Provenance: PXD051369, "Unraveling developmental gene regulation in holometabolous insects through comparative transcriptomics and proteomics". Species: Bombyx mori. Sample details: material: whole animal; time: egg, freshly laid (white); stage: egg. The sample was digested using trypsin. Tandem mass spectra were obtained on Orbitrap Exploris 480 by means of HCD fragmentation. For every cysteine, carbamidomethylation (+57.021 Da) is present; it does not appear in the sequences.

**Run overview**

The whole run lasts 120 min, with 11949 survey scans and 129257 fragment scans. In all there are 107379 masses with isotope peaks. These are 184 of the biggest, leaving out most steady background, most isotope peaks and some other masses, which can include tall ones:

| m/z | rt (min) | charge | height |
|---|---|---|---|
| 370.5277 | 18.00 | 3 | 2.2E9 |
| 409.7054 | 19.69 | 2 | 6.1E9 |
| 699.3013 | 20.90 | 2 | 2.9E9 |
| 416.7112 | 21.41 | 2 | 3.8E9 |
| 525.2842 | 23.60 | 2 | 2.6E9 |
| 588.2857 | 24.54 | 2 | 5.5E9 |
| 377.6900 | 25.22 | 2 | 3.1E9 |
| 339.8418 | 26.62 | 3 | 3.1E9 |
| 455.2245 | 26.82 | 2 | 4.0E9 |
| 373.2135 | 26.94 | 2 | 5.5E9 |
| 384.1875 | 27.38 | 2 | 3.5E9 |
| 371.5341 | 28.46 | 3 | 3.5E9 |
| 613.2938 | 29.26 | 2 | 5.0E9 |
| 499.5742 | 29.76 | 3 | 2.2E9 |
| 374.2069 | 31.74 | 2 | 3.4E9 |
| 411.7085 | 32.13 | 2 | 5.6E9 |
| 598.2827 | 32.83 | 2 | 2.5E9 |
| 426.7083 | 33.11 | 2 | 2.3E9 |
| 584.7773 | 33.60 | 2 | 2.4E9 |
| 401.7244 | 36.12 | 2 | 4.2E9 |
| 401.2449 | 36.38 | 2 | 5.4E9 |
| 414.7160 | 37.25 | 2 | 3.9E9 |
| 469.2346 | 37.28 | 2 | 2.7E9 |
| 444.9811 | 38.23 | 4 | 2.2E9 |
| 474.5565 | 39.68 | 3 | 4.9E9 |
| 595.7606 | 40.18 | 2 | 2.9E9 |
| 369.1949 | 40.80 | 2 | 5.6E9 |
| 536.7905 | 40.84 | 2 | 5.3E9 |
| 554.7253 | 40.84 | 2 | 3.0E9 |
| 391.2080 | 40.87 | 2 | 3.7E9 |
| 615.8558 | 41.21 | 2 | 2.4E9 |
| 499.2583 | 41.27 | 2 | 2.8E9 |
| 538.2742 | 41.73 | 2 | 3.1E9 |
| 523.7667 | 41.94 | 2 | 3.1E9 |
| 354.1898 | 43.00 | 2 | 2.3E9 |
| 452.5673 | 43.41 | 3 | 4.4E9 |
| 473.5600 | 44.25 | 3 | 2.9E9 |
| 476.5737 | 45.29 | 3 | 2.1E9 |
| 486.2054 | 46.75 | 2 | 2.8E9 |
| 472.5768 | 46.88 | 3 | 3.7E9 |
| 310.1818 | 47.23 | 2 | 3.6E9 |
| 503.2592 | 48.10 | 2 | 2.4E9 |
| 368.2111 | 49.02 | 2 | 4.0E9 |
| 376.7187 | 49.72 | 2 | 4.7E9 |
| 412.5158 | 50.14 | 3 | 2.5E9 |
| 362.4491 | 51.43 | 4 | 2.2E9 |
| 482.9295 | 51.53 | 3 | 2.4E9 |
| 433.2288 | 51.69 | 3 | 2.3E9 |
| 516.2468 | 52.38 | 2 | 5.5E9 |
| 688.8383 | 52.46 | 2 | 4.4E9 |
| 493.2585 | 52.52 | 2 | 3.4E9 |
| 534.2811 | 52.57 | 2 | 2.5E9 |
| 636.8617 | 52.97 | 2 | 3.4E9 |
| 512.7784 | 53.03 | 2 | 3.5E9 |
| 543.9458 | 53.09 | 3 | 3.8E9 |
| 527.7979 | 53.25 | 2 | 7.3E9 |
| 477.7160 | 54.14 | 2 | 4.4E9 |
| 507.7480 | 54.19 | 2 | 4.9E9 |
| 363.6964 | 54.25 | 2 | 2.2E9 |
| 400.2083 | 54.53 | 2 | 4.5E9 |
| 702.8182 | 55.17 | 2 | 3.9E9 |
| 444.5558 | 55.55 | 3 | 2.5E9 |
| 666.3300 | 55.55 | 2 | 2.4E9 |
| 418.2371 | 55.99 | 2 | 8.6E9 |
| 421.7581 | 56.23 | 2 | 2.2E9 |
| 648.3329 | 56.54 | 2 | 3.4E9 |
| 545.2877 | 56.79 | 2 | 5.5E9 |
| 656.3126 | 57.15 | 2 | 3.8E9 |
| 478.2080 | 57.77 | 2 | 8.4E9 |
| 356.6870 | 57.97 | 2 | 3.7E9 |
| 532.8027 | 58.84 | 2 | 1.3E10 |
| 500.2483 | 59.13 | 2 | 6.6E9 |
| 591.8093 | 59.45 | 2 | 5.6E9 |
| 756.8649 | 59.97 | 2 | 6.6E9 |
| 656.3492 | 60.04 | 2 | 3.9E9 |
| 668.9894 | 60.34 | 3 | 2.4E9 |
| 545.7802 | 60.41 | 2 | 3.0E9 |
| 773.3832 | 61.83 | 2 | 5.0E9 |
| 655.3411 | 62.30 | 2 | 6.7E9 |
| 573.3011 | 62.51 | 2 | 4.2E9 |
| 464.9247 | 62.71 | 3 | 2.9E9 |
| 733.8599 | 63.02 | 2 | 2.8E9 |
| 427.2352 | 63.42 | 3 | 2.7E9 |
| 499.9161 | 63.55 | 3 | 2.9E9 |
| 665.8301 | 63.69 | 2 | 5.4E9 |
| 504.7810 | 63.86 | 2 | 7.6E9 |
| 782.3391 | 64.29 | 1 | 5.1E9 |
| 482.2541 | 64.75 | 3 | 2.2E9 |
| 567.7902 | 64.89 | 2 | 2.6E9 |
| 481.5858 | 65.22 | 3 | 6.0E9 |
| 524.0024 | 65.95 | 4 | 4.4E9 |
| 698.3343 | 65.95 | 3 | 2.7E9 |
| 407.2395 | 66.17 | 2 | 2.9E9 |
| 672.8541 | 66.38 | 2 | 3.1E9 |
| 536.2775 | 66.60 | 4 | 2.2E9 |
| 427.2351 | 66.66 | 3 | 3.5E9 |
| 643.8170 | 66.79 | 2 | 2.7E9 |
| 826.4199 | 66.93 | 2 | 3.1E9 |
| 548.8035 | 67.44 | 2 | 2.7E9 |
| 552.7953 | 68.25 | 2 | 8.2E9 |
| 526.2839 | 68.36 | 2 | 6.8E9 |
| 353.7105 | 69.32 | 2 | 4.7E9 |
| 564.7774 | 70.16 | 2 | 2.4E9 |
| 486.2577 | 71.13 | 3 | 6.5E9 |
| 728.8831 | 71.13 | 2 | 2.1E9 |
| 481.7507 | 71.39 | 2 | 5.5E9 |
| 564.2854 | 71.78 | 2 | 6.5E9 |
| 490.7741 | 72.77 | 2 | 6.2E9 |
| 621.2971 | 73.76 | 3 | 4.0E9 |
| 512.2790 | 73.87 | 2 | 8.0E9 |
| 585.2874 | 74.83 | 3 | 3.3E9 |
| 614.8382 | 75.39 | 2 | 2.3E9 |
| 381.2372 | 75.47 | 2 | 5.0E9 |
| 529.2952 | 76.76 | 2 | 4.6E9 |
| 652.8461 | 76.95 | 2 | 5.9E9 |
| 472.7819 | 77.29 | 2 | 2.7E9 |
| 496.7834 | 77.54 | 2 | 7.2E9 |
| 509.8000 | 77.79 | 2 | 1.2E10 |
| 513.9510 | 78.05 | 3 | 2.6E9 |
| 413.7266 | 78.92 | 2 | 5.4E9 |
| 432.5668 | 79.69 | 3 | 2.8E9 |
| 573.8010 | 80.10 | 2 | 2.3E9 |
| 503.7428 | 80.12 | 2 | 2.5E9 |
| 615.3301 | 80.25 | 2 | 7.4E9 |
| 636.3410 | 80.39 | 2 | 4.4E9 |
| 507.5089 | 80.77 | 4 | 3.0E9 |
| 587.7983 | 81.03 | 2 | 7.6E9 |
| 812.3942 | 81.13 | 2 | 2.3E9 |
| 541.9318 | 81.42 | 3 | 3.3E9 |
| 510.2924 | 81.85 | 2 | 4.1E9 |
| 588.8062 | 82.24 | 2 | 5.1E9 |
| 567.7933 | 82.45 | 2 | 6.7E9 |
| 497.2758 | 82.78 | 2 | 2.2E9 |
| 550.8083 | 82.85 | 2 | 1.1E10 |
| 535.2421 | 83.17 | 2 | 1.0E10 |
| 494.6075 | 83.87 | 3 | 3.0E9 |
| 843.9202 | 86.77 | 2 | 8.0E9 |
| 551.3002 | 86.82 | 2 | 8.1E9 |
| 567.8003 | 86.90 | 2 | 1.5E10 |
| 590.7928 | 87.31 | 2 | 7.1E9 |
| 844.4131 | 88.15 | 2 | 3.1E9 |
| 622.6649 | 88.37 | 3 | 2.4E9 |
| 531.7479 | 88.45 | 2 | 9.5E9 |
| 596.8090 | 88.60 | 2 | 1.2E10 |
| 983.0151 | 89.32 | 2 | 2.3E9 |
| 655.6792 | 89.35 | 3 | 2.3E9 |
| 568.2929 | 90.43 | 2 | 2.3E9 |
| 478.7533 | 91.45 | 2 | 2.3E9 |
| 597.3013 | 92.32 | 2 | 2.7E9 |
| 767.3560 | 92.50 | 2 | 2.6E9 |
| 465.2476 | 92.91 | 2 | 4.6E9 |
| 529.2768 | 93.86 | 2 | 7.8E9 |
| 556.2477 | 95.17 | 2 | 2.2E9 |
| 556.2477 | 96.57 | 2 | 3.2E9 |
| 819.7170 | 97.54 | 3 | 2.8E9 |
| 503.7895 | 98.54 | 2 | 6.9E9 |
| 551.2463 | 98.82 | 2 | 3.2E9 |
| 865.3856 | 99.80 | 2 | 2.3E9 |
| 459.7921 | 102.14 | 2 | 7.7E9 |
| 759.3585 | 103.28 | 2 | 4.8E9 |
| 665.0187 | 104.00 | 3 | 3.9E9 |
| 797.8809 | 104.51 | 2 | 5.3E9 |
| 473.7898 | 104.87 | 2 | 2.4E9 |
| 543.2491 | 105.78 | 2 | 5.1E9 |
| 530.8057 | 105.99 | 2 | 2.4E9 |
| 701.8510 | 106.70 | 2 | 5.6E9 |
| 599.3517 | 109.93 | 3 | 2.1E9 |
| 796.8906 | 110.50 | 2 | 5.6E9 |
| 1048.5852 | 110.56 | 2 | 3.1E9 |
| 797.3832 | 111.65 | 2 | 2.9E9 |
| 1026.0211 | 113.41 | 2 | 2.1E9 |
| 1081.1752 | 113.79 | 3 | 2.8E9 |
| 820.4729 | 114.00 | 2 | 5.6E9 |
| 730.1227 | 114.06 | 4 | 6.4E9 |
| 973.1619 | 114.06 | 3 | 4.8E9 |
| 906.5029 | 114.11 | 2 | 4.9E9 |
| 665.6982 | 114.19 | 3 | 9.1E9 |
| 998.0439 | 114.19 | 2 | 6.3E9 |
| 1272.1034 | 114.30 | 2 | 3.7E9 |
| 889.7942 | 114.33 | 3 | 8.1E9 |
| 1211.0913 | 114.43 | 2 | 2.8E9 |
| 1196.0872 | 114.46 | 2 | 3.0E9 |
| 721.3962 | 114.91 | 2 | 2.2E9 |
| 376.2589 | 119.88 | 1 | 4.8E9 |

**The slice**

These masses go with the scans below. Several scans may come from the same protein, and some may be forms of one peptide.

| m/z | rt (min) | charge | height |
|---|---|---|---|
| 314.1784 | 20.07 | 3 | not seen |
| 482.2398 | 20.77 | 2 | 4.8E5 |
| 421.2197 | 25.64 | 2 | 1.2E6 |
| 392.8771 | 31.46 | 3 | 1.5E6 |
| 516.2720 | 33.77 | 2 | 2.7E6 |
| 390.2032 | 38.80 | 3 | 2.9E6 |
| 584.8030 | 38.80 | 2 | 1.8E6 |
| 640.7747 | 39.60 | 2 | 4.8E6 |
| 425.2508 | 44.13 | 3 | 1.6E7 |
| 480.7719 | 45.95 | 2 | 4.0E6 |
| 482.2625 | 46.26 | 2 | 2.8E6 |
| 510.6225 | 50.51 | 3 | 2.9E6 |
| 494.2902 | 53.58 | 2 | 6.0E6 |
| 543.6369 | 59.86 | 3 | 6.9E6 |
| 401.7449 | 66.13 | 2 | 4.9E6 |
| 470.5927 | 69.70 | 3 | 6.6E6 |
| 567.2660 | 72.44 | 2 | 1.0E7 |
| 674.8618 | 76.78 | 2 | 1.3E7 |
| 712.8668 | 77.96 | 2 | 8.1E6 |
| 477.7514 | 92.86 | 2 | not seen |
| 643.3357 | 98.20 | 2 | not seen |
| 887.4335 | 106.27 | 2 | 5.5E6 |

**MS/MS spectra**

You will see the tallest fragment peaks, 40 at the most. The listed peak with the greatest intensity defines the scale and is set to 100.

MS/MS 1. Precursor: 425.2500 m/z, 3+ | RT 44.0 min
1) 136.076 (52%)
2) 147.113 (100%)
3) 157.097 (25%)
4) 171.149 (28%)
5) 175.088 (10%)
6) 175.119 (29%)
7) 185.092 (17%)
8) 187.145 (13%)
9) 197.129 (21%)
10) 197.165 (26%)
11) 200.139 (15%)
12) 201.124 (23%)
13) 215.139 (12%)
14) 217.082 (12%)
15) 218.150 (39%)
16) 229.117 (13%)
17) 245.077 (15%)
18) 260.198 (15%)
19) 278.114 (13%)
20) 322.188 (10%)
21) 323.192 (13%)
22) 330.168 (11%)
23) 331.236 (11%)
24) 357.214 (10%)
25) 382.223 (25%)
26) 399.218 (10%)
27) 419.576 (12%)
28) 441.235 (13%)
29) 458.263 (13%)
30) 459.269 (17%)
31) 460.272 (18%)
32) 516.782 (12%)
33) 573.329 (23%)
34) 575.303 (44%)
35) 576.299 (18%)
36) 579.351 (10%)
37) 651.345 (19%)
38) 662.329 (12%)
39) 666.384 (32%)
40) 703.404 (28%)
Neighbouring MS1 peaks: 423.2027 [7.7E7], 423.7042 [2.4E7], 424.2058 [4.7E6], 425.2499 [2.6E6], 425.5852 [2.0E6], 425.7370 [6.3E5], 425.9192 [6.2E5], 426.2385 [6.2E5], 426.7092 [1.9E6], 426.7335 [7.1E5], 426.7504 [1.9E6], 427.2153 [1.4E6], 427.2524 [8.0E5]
Annotated peaks: y1 147.113, y2 218.150, y3 331.236, y4 460.272, y5 575.303, y6 703.404, y8 2+ 459.269, y9 2+ 516.782, y10 2+ 573.329, b3 357.214, b4 458.263, y2-H2O 200.139, y2-NH3 201.124, b4-NH3 441.235, p-NH3 3+ 419.576, int TL-CO 187.145, int TL-H2O 197.129, int TL 215.139, int DT 217.082, int ID 229.117, int DE 245.077, int IDT 330.168
Top candidate: KIDTLKDEIAK
Posterior probability: 99%
Source protein: DNA repair protein RAD50 (A0A8R2LWW5)

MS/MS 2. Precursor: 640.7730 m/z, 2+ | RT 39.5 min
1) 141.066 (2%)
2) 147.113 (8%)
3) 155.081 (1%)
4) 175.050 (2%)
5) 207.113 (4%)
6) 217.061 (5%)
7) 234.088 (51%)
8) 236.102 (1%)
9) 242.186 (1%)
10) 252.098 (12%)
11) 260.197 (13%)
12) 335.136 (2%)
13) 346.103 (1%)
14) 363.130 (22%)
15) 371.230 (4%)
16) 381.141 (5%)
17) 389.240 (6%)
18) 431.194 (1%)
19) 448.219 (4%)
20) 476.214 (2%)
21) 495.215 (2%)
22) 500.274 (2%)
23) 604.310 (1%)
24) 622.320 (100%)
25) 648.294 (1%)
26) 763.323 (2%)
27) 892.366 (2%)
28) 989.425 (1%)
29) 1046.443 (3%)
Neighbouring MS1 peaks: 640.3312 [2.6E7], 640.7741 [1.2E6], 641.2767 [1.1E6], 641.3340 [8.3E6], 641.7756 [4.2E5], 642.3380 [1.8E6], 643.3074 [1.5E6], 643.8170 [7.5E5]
Annotated peaks: y5 648.294, y6 763.323, y7 892.366, y8 989.425, y8 2+ 495.215, y9 1046.443, a2 207.113
Top candidate: SFGPEDTDEQR
Posterior probability: 90%
Source protein: DNA repair protein RAD50 (A0A8R2LWW5)

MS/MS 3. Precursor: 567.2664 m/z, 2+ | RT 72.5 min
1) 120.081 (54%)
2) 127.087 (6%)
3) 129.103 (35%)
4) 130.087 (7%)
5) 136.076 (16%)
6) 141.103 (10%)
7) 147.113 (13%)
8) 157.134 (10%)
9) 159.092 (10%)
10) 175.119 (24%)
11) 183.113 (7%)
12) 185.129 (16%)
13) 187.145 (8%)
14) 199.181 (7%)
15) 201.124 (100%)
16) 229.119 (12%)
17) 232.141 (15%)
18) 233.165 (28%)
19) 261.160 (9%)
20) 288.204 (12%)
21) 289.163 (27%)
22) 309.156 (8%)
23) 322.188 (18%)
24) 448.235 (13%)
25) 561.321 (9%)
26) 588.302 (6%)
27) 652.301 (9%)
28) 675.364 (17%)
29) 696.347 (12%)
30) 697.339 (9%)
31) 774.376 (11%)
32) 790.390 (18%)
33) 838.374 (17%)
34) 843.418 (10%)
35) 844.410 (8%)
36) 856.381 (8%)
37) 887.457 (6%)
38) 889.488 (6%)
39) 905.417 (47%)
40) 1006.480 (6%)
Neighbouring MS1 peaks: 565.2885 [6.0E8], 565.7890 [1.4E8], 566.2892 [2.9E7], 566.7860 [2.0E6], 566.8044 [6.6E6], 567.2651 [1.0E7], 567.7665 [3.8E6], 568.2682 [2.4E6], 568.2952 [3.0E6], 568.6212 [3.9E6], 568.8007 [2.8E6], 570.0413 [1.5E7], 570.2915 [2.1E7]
Annotated peaks: y1 175.119, y2 288.204, y3 448.235, y4 561.321, y5 675.364, y6 790.390, y7 905.417, b2 229.119, a2 201.124
Top candidate: DLDDNLCLR
Posterior probability: 99%
Source protein: DNA repair protein RAD50 (A0A8R2LWW5)

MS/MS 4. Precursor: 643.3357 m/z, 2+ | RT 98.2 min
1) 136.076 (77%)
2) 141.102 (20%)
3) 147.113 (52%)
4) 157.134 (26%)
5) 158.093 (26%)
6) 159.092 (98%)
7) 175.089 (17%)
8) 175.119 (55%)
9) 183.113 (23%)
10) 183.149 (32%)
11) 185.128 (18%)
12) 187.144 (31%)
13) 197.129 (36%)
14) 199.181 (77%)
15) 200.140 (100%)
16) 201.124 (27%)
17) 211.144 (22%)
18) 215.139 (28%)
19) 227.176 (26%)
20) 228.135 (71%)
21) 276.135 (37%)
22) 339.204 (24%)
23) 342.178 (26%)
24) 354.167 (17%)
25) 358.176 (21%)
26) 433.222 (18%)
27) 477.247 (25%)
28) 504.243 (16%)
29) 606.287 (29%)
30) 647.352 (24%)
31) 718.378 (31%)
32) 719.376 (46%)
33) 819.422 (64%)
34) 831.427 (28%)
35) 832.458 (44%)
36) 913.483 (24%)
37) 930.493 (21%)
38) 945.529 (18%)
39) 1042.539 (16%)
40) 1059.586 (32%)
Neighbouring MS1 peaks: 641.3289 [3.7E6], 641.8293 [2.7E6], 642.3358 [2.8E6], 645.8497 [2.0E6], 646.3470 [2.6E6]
Annotated peaks: y1 175.119, y4 504.243, y6 718.378, y7 819.422, b3 354.167, y1-NH3 158.093, y3-NH3 358.176, a2 197.129
Top candidate: (pyro)-QIEITTLEAER
Posterior probability: 99%
Source protein: DNA repair protein RAD50 (A0A8R2LWW5)

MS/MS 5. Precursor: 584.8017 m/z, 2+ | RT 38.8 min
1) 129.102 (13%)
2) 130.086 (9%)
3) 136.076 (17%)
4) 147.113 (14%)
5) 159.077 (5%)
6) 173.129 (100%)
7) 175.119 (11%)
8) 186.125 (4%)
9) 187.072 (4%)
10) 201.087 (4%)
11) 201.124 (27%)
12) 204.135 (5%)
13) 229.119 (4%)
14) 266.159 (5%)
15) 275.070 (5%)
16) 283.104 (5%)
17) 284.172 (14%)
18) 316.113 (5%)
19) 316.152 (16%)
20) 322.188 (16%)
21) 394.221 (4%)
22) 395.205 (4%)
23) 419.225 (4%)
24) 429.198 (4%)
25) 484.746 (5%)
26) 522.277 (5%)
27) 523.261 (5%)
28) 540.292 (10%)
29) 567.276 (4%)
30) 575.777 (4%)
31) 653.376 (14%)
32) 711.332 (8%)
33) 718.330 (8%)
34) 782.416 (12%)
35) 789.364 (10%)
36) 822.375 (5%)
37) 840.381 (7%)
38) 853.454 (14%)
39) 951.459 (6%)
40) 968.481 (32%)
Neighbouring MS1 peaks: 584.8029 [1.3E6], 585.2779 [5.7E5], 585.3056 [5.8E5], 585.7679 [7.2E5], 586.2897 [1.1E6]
Annotated peaks: y1 147.113, y2 284.172, y4 540.292, y5 653.376, y6 782.416, y7 853.454, y8 968.481, y8 2+ 484.746, b2 201.124, b3 316.152, y1-H2O 129.102, y1-NH3 130.086, y2-H2O 266.159, y3-H2O 394.221, y3-NH3 395.205, y4-H2O 522.277, y4-NH3 523.261, y8-NH3 951.459, a2 173.129, int DA-CO 159.077, int DA 187.072, int AE 201.087, int LD 229.119, int DAE 316.113, int LDAE 429.198
Top candidate: SLDAEIQQHK
Posterior probability: 99%
Source protein: DNA repair protein RAD50 (A0A8R2LWW5)

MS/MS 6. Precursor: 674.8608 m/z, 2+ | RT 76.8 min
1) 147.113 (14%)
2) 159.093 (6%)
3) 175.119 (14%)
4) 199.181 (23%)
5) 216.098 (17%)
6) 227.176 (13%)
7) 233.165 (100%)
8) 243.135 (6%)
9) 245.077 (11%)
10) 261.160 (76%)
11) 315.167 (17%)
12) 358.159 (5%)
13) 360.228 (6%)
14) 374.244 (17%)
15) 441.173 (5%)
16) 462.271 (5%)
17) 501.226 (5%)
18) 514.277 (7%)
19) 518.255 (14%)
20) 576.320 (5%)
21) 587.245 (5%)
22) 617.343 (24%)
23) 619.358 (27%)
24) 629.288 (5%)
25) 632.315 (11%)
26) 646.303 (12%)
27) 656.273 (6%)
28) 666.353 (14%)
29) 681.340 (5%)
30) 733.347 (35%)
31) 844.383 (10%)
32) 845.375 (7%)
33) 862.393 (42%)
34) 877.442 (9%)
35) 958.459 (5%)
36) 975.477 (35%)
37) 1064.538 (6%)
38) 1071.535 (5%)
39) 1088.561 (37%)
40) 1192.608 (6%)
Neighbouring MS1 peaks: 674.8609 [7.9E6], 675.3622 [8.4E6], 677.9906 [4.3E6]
Annotated peaks: y1 147.113, y4 518.255, y6 733.347, y7 862.393, y8 975.477, y9 1088.561, b2 261.160, b3 374.244, y4-NH3 501.226, y5-NH3 629.288, y7-H2O 844.383, y7-NH3 845.375, y8-NH3 958.459, y9-NH3 1071.535, a2 233.165, p-NH3 2+ 666.353, int IL-CO 199.181, int SQ 216.098, int IL 227.176, int LE 243.135
Top candidate: FILLESQNQEK
Posterior probability: 99%
Source protein: DNA repair protein RAD50 (A0A8R2LWW5)

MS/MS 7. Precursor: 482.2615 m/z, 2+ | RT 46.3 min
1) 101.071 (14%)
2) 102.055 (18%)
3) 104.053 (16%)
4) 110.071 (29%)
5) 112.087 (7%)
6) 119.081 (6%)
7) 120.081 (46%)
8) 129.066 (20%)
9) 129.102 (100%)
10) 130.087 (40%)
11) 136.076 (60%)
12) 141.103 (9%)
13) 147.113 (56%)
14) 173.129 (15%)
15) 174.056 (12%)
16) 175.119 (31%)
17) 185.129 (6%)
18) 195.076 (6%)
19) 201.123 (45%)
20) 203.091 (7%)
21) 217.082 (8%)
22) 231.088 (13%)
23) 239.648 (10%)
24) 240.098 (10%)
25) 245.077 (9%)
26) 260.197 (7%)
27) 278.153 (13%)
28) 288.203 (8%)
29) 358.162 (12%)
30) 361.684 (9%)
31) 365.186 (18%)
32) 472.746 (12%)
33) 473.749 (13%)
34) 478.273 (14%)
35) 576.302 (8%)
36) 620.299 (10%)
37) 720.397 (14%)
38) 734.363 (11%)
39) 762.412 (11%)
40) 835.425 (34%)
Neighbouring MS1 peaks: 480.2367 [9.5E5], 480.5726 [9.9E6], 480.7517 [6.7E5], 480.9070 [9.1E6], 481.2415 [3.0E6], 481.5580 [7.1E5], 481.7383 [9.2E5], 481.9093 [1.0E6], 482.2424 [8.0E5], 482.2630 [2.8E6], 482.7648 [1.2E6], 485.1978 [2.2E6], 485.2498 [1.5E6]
Annotated peaks: y1 147.113, y2 278.153, y3 365.186, y4 478.273, y6 720.397, y7 835.425, y1-H2O 129.102, y1-NH3 130.087, p-NH3 2+ 473.749, int DEI 358.162, imm E 102.055, imm M 104.053
Top candidate: KDEILSMK
Posterior probability: 99%
Source protein: DNA repair protein RAD50 (A0A8R2LWW5)

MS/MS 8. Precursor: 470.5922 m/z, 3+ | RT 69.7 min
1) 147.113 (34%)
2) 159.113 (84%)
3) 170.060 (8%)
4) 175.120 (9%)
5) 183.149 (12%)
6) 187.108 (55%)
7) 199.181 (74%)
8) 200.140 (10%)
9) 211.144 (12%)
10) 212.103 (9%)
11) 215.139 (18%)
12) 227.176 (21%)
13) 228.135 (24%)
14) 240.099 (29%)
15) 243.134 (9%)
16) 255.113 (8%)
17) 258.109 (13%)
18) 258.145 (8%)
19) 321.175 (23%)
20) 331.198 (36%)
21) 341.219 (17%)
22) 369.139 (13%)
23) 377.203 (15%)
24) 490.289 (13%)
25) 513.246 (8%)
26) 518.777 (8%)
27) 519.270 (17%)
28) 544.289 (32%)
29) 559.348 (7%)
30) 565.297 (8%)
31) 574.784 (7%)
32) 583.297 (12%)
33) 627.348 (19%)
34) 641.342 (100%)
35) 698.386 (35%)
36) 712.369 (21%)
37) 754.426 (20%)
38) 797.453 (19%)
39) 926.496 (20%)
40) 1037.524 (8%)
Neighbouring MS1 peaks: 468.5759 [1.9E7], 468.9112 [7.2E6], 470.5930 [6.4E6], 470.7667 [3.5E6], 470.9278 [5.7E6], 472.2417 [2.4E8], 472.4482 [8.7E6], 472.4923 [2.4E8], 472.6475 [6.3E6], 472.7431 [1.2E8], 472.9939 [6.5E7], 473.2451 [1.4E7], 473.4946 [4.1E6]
Annotated peaks: y1 147.113, y3 377.203, y4 490.289, y5 627.348, y6 698.386, y7 797.453, y8 926.496, b2 227.176, y2-H2O 258.145, y9-NH3 1037.524, y9-H2O 2+ 518.777, y9-NH3 2+ 519.270, y10-H2O 2+ 583.297, a2 199.181
Top candidate: LLEQEVAHLTEK
Posterior probability: 99%
Source protein: DNA repair protein RAD50 (A0A8R2LWW5)

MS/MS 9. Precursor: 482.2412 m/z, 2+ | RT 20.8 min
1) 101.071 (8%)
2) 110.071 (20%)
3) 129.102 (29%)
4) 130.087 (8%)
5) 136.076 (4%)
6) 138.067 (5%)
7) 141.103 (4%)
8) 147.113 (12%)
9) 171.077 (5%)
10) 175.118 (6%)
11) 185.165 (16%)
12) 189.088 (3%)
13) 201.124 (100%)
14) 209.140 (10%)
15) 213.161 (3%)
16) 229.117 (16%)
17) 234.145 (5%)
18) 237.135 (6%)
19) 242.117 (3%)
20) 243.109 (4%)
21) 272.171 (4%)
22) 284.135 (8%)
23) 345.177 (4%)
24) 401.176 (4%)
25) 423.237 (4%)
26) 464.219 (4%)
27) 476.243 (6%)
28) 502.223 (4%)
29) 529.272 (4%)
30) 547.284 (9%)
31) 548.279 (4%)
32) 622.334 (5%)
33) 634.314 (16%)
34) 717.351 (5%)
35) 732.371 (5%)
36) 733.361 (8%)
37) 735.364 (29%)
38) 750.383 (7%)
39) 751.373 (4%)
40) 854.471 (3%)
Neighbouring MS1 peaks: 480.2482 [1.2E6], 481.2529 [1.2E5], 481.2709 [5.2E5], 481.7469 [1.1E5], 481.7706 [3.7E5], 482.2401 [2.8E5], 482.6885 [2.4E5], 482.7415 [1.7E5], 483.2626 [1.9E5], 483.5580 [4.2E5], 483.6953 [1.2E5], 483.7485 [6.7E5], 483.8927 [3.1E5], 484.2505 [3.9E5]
Annotated peaks: y1 147.113, y2 234.145, y4 476.243, y5 547.284, y6 634.314, y7 735.364, b2 229.117, y1-H2O 129.102, y1-NH3 130.087, y3-NH3 345.177, y5-H2O 529.272, y7-H2O 717.351, a2 201.124, int TS-H2O 171.077, int TS 189.088, int NQ 243.109, int SANQ 401.176, imm Q 101.071
Top candidate: DITSANQSK
Posterior probability: 98%
Source protein: DNA repair protein RAD50 (A0A8R2LWW5)

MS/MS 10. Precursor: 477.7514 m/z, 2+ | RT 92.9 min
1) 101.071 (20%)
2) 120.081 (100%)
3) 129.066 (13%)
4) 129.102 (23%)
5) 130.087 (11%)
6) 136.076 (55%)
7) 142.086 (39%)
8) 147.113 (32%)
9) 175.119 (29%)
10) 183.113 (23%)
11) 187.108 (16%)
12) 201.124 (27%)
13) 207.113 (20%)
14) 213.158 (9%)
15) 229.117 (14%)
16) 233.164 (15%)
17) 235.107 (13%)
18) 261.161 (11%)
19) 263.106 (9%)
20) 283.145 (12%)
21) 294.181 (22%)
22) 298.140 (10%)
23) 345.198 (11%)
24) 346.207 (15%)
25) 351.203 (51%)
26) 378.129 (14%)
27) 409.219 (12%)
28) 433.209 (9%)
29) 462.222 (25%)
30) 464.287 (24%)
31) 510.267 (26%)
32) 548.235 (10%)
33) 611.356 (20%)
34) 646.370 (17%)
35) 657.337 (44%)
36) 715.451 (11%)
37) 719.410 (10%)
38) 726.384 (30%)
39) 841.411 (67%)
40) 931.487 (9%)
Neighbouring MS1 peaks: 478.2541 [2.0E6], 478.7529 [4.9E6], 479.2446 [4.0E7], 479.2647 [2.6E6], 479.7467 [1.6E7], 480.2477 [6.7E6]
Annotated peaks: y1 147.113, y2 294.181, y3 351.203, y4 464.287, y5 611.356, y6 726.384, y7 841.411, b2 229.117, y1-H2O 129.102, y1-NH3 130.087, a2 201.124, int FL-CO 233.164, int FL 261.161, int DDF 378.129, int DFLG 433.209, imm F 120.081
Top candidate: LDDFLGFK
Posterior probability: 99%
Source protein: Fatty acyl-CoA reductase (A0A8R2C5Y3)

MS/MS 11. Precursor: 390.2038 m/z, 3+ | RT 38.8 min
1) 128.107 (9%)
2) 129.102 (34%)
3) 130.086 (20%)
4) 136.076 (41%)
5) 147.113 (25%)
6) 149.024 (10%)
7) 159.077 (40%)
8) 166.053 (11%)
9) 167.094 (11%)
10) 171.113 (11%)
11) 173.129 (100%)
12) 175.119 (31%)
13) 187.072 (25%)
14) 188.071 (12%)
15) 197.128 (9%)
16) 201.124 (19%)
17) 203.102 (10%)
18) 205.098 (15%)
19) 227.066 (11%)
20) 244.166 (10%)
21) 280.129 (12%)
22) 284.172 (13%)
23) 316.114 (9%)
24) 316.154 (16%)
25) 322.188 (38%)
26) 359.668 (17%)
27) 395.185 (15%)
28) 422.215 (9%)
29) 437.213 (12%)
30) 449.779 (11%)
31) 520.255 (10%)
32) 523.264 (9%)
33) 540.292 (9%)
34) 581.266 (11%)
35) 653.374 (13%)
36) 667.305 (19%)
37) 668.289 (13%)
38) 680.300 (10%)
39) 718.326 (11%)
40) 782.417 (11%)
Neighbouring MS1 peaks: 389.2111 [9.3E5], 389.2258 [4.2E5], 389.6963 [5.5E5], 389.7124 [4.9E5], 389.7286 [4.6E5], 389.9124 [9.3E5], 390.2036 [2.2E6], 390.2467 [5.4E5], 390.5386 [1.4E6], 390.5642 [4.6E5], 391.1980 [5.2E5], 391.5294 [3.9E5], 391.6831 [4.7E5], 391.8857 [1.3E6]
The same neutral mass as scan 5, at another charge and at about the same time. The peaks in common include scan 5's b2, b3, y1, y2, y4, y5 and y6.
Annotated peaks: y1 147.113, y2 284.172, y4 540.292, y5 653.374, y6 782.417, b2 201.124, b3 316.154, y1-H2O 129.102, y1-NH3 130.086, y4-NH3 523.264, a2 173.129, int DAE 316.114
Top candidate: SLDAEIQQHK
Posterior probability: 99%
Source protein: DNA repair protein RAD50 (A0A8R2LWW5)

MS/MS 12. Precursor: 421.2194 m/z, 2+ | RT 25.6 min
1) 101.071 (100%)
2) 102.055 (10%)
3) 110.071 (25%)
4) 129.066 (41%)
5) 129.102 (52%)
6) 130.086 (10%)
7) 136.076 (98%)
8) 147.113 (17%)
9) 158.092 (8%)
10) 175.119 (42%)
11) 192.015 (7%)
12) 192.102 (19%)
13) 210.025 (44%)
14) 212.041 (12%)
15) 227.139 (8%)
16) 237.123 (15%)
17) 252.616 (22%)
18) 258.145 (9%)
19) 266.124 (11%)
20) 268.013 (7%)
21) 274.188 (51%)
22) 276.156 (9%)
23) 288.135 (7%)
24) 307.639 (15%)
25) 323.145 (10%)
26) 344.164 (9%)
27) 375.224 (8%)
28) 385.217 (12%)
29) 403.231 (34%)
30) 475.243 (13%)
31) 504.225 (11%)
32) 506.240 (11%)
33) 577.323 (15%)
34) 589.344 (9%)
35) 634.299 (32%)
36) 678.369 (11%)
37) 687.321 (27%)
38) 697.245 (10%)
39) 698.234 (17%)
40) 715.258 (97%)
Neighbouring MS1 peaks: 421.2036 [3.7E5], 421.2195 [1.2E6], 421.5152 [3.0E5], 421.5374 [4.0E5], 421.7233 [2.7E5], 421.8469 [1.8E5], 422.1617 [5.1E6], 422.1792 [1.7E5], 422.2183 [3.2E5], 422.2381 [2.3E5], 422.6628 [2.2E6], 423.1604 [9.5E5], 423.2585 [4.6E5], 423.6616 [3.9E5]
Annotated peaks: y1 147.113, y2 276.156, y3 375.224, y5 577.323, y6 678.369, y1-H2O 129.102, y1-NH3 130.086, y2-H2O 258.145, a2 237.123, imm E 102.055, imm Y 136.076
Top candidate: YTTTVEK
Posterior probability: 90%
Source protein: DNA repair protein RAD50 (A0A8R2LWW5)

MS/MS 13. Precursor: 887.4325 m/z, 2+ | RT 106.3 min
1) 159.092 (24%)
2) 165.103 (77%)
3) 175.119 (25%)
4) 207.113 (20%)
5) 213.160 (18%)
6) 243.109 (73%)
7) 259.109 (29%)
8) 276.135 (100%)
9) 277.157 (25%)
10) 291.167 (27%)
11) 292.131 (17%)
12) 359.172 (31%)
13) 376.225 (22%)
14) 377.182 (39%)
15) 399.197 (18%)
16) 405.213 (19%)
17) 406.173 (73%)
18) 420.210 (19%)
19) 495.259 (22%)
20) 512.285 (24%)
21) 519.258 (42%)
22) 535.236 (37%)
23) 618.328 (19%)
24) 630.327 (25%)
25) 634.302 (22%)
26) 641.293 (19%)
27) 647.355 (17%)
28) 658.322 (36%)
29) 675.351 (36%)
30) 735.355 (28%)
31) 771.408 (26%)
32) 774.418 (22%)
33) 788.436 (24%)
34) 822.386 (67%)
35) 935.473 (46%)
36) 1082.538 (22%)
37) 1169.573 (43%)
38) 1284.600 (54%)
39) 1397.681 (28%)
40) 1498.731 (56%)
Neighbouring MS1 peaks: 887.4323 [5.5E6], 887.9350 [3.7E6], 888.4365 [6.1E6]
Annotated peaks: y3 291.167, y4 420.210, y5 535.236, y6 634.302, y7 735.355, y8 822.386, y9 935.473, y10 1082.538, y11 1169.573, y12 1284.600, y13 1397.681, y14 1498.731, b2 276.135, b3 377.182, b2-NH3 259.109, b3-H2O 359.172
Top candidate: FQTLDSFLSTVDESGK
Posterior probability: 99%
Source protein: DNA repair protein RAD50 (A0A8R2LWW5)

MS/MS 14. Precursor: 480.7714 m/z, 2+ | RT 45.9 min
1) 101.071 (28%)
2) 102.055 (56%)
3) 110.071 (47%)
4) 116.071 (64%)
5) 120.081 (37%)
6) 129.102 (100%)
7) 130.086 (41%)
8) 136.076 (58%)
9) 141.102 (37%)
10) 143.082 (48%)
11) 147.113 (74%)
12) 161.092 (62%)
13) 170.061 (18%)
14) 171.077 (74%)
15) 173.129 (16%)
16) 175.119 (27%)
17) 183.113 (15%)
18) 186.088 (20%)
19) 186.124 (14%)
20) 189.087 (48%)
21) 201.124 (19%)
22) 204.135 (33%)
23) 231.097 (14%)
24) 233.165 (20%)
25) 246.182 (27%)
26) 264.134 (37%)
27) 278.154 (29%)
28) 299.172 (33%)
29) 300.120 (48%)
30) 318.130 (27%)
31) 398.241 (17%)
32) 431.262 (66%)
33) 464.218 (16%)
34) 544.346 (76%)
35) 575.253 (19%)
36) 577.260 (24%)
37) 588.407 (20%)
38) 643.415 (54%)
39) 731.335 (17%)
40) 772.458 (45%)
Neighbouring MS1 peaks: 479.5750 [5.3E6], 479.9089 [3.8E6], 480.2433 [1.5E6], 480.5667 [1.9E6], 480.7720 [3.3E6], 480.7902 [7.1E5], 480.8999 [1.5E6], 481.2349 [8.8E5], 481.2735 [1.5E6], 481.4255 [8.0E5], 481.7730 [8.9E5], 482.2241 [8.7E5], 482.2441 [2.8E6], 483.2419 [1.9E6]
Annotated peaks: y1 147.113, y2 246.182, y4 431.262, y5 544.346, y6 643.415, y7 772.458, b2 189.087, b3 318.130, y1-H2O 129.102, y1-NH3 130.086, b2-H2O 171.077, b3-H2O 300.120, a2 161.092, int GQ 186.088, int TE 231.097, int LGQ 299.172, int VLGQ 398.241, imm Q 101.071, imm E 102.055
Top candidate: STEVLGQVK
Posterior probability: 99%
Source protein: DNA repair protein RAD50 (A0A8R2LWW5)

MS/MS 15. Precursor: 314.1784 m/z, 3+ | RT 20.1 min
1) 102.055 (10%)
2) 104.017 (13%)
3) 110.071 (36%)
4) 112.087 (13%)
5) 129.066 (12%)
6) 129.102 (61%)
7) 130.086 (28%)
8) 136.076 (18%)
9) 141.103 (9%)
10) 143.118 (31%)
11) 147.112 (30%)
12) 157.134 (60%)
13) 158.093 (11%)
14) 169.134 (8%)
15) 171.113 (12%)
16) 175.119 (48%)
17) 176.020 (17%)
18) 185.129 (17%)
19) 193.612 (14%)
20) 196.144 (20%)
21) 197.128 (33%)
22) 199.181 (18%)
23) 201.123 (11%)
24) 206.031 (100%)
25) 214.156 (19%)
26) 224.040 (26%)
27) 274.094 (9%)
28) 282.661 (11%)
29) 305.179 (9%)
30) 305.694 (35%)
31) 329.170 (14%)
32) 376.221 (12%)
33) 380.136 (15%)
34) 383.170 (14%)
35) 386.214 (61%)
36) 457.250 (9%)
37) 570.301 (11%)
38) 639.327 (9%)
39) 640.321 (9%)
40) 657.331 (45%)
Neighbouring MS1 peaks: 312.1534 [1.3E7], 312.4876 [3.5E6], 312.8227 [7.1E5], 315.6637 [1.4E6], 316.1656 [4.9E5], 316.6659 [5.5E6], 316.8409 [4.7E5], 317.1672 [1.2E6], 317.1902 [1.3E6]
Annotated peaks: y1 147.112, y3 376.221, y5 570.301, y6 657.331, y6 2+ 329.170, b2 171.113, y1-H2O 129.102, y1-NH3 130.086, y6-H2O 639.327, a2 143.118, int SGHT 383.170, imm H 110.071
Top candidate: VALSGHTQK
Posterior probability: 99%
Source protein: DNA repair protein RAD50 (A0A8R2LWW5)

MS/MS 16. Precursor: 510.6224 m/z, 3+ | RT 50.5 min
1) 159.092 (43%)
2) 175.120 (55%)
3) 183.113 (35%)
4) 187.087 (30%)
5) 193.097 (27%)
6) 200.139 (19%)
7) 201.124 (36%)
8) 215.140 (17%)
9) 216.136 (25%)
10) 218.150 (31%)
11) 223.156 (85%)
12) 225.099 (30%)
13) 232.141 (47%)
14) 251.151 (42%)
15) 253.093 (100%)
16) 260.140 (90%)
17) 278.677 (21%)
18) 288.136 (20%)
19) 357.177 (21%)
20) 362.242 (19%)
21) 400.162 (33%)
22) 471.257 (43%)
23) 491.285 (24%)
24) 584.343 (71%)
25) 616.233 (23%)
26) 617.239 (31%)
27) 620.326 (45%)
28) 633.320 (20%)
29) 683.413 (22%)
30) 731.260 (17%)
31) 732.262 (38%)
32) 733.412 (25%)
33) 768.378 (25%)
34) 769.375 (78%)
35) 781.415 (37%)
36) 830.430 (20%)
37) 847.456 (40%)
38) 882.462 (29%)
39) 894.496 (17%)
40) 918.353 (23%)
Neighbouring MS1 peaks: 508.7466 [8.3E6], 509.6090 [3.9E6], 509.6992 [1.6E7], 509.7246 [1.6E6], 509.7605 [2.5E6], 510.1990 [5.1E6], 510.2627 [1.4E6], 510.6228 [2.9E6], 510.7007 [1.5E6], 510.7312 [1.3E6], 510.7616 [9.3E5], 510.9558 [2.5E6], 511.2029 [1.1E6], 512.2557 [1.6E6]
Annotated peaks: y3 362.242, y4 491.285, y5 620.326, y6 733.412, y7 847.456, b4 471.257, b5 584.343, b6 683.413, y7-NH3 830.430, int QDI 357.177
Top candidate: KVQDIVNLEESKK
Posterior probability: 99%
Source protein: DNA repair protein RAD50 (A0A8R2LWW5)

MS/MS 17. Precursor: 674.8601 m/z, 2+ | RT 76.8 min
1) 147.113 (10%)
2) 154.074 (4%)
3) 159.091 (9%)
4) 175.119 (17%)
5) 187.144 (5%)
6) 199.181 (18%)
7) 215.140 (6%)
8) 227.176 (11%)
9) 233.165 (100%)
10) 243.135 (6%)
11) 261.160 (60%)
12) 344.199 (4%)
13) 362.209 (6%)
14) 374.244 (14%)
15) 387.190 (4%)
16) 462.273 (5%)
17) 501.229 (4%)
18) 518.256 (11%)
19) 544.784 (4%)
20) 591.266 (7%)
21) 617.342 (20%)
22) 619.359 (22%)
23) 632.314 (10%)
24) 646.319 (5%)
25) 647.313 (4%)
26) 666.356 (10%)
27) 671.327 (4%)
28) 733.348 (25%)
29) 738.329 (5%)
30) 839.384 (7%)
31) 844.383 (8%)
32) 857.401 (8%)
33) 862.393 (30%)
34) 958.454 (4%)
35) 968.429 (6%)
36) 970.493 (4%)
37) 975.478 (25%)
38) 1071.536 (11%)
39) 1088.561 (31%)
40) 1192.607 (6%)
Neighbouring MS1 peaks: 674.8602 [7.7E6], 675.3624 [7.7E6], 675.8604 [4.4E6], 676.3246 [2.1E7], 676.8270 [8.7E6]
The same precursor as scan 6 and at about the same time. The peaks in common include that scan's b2, b3, y1, y4, y6, y7, y8 and y9.
Annotated peaks: y1 147.113, y4 518.256, y5 646.319, y6 733.348, y7 862.393, y8 975.478, y9 1088.561, y9 2+ 544.784, b2 261.160, b3 374.244, y3-NH3 387.190, y4-NH3 501.229, y7-H2O 844.383, y8-NH3 958.454, y9-NH3 1071.536, a2 233.165, int IL-CO 199.181, int LE-CO 215.140, int IL 227.176, int LE 243.135
Top candidate: FILLESQNQEK
Posterior probability: 99%
Source protein: DNA repair protein RAD50 (A0A8R2LWW5)

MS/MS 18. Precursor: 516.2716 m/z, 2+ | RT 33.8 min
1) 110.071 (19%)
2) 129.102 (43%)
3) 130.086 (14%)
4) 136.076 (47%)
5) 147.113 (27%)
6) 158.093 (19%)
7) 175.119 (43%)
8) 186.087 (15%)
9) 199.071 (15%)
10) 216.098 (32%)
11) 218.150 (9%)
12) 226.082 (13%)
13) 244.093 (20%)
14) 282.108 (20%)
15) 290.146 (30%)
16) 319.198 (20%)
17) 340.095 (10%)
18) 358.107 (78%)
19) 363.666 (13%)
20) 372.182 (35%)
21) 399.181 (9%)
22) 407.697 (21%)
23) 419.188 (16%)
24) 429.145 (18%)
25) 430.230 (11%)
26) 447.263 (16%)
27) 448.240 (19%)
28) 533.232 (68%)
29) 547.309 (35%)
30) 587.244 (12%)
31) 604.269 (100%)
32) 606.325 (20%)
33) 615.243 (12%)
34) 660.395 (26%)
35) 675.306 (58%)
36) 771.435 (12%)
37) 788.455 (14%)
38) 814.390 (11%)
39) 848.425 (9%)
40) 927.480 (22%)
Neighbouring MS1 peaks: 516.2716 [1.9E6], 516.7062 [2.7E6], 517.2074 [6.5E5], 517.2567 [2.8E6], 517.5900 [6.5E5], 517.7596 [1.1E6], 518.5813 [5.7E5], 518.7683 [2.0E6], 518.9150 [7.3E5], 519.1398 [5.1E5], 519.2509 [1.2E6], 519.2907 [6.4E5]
Annotated peaks: y1 147.113, y2 218.150, y3 319.198, y4 448.240, y5 547.309, y6 660.395, y7 788.455, b2 244.093, b7 814.390, y1-H2O 129.102, y1-NH3 130.086, y4-H2O 430.230, b2-H2O 226.082, a2 216.098
Top candidate: NEQIVETAK
Posterior probability: 99%
Source protein: DNA repair protein RAD50 (A0A8R2LWW5)

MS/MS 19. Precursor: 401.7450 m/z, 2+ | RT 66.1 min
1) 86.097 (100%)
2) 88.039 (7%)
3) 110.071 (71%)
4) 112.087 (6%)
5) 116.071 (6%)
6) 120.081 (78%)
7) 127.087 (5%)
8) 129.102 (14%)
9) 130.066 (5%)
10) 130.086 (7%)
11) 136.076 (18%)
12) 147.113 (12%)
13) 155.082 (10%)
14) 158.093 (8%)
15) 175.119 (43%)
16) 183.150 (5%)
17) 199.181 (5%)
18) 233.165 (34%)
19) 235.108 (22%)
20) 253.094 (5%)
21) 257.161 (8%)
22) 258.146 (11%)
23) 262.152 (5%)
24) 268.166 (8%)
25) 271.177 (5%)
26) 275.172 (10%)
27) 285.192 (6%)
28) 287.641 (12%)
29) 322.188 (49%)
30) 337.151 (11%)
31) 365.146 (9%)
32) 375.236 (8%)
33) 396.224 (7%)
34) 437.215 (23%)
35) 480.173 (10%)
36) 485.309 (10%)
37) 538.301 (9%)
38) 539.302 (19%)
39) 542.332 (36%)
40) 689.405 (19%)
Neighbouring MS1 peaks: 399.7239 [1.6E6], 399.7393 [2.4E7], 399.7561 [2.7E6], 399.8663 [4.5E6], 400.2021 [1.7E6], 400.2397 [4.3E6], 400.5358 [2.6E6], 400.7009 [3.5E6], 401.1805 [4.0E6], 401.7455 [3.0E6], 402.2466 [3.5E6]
Annotated peaks: y1 147.113, y2 275.172, y4 485.309, y5 542.332, y6 689.405, y1-H2O 129.102, y1-NH3 130.086, y2-H2O 257.161, y2-NH3 258.146, a2 233.165, int GP-CO 127.087, int GP 155.082, int GPL 268.166, int GPLQ 396.224, imm L/I 86.097, imm F 120.081
Top candidate: LFGPLQK
Posterior probability: 98%
Source protein: Fatty acyl-CoA reductase (A0A8R2C5Y3)

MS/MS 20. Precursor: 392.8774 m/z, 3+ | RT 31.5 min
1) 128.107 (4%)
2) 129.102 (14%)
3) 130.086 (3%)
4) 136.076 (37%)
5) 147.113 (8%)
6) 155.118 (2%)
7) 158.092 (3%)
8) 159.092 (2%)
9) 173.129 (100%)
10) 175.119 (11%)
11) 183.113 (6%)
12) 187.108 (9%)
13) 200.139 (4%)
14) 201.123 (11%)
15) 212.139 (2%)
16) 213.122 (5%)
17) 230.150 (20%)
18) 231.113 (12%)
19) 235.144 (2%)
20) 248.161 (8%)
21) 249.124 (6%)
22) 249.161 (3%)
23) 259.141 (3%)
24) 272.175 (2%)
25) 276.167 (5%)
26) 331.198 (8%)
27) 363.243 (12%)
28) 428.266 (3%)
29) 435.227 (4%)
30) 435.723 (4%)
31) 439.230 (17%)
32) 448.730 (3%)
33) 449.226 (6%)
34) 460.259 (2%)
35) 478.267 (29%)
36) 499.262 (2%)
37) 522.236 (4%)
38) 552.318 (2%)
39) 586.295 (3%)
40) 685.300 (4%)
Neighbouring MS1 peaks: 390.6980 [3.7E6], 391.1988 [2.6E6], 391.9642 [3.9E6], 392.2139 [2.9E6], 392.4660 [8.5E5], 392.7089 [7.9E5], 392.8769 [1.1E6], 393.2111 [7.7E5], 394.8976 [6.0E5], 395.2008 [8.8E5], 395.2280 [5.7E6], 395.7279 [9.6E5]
Annotated peaks: none
Top candidate: no reliable match

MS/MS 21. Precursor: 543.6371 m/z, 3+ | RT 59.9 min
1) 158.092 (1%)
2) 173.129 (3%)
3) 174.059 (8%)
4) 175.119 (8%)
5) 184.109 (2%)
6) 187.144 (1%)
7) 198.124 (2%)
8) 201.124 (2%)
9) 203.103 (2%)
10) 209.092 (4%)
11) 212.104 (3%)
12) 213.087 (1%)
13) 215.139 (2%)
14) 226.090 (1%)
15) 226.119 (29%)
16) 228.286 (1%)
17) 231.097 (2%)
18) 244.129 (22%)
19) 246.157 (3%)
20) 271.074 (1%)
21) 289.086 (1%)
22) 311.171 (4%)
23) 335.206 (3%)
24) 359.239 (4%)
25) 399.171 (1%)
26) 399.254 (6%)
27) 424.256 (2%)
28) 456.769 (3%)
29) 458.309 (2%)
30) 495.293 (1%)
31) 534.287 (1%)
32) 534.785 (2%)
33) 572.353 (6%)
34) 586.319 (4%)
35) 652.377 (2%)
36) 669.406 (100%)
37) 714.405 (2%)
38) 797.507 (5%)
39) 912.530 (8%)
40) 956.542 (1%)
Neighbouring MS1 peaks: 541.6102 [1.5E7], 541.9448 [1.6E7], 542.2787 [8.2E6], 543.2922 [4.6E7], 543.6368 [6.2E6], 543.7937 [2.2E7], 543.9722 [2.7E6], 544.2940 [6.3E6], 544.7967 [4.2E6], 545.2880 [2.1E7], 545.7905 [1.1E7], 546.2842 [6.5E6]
Annotated peaks: y5 586.319, y6 714.405, y8 956.542, b2 201.124, y9-NH3 2+ 534.287, a2 173.129, y9-NH3 2+ isotope 534.785
Top candidate: VTELTQELKPVNEK at M+1
Posterior probability: 70%
Competing matches: VPVGGLCNLNFVIAR (10%)
The fragments do not clearly separate these candidates.
Source protein: DNA repair protein RAD50 (A0A8R2LWW5), if the peptide is right

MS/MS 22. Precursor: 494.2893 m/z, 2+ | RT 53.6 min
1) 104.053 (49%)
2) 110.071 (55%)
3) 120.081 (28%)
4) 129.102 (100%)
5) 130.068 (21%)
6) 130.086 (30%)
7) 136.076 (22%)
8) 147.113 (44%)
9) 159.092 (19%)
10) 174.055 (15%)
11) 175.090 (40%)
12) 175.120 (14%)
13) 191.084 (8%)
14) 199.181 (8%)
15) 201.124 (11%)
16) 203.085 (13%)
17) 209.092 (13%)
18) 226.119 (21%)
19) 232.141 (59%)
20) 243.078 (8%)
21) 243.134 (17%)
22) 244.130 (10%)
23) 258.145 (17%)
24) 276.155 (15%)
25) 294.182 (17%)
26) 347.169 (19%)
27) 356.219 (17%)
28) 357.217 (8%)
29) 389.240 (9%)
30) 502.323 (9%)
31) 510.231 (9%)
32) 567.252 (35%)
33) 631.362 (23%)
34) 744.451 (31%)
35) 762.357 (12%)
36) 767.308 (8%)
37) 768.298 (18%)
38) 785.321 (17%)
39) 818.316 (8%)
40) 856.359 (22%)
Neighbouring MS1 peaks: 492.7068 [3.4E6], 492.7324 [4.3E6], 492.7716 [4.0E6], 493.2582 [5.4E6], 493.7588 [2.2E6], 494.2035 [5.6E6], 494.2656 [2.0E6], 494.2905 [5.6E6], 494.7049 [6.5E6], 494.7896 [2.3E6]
Annotated peaks: y1 147.113, y2 276.155, y3 389.240, y4 502.323, y5 631.362, y6 744.451, b2 244.130, b3 357.217, y1-H2O 129.102, y1-NH3 130.086, y2-H2O 258.145, b2-H2O 226.119, int LEL 356.219
Top candidate: DKLELIEK
Posterior probability: 99%
Source protein: DNA repair protein RAD50 (A0A8R2LWW5)

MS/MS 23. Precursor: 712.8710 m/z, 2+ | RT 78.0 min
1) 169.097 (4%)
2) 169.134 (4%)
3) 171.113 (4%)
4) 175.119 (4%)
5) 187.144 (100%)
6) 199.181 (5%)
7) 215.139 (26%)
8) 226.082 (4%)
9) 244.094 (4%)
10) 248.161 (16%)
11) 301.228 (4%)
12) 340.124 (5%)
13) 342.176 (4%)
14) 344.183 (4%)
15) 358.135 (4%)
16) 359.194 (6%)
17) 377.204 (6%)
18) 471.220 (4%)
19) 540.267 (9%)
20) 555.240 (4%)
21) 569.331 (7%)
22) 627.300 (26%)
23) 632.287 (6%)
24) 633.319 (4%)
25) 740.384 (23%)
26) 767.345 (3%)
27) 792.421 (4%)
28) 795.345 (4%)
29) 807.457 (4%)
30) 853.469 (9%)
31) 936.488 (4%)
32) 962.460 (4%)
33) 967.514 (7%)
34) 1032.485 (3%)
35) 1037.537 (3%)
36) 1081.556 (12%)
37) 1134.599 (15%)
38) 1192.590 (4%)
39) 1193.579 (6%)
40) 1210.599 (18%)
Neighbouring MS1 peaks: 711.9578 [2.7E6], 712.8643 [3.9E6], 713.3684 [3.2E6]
Annotated peaks: y2 248.161, y3 377.204, y4 540.267, y5 627.300, y6 740.384, y7 853.469, y8 967.514, y9 1081.556, y10 1210.599, b2 215.139, b3 344.183, y3-H2O 359.194, y10-H2O 1192.590, y10-NH3 1193.579, b5-NH3 555.240, a2 187.144, int EN-H2O 226.082, int EN 244.094, int ENN-H2O 340.124, int NNL 342.176, int ENN 358.135, int LENN 471.220
Top candidate: TLENNLLSYETK
Posterior probability: 99%
Source protein: DNA repair protein RAD50 (A0A8R2LWW5)

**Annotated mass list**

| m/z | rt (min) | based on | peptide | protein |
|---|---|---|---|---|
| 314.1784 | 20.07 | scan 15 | VALSGHTQK | DNA repair protein RAD50 (A0A8R2LWW5) |
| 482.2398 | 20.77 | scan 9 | DITSANQSK | DNA repair protein RAD50 (A0A8R2LWW5) |
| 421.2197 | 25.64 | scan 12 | YTTTVEK | DNA repair protein RAD50 (A0A8R2LWW5) |
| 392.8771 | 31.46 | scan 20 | unknown | - |
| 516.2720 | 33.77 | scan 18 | NEQIVETAK | DNA repair protein RAD50 (A0A8R2LWW5) |
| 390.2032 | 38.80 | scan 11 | SLDAEIQQHK | DNA repair protein RAD50 (A0A8R2LWW5) |
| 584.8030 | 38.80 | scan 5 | SLDAEIQQHK | DNA repair protein RAD50 (A0A8R2LWW5) |
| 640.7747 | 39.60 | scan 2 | SFGPEDTDEQR | DNA repair protein RAD50 (A0A8R2LWW5) |
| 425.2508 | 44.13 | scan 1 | KIDTLKDEIAK | DNA repair protein RAD50 (A0A8R2LWW5) |
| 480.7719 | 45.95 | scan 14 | STEVLGQVK | DNA repair protein RAD50 (A0A8R2LWW5) |
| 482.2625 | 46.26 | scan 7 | KDEILSMK | DNA repair protein RAD50 (A0A8R2LWW5) |
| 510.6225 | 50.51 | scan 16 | KVQDIVNLEESKK | DNA repair protein RAD50 (A0A8R2LWW5) |
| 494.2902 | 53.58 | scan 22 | DKLELIEK | DNA repair protein RAD50 (A0A8R2LWW5) |
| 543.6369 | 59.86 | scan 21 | VTELTQELKPVNEK at M+1 (uncertain) | DNA repair protein RAD50 (A0A8R2LWW5), if the peptide is right |
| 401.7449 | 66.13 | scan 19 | LFGPLQK | Fatty acyl-CoA reductase (A0A8R2C5Y3) |
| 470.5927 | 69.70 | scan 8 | LLEQEVAHLTEK | DNA repair protein RAD50 (A0A8R2LWW5) |
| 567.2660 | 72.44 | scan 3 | DLDDNLCLR | DNA repair protein RAD50 (A0A8R2LWW5) |
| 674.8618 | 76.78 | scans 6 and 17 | FILLESQNQEK | DNA repair protein RAD50 (A0A8R2LWW5) |
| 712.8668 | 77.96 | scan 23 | TLENNLLSYETK | DNA repair protein RAD50 (A0A8R2LWW5) |
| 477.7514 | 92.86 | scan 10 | LDDFLGFK | Fatty acyl-CoA reductase (A0A8R2C5Y3) |
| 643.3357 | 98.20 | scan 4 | (pyro)-QIEITTLEAER | DNA repair protein RAD50 (A0A8R2LWW5) |
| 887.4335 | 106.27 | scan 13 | FQTLDSFLSTVDESGK | DNA repair protein RAD50 (A0A8R2LWW5) |

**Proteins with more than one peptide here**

- Scans 1, 2, 3, 4, 5, 6, 7, 8, 9, 11, 12, 13, 14, 15, 16, 17, 18, 22 and 23: 17 peptides of DNA repair protein RAD50 (A0A8R2LWW5). These scans cover residues 14-24, 75-83, 112-127, 207-218, 262-273, 355-365, 370-378, 435-443, 464-480, 602-612, 649-655, 728-735, 882-894, 958-967, 1002-1012 and 1019-1027 of its 1304 residues. Scan 21 may belong here too.
- Scans 10 and 19: 2 peptides of Fatty acyl-CoA reductase (A0A8R2C5Y3). These scans cover residues 59-73 of its 498 residues.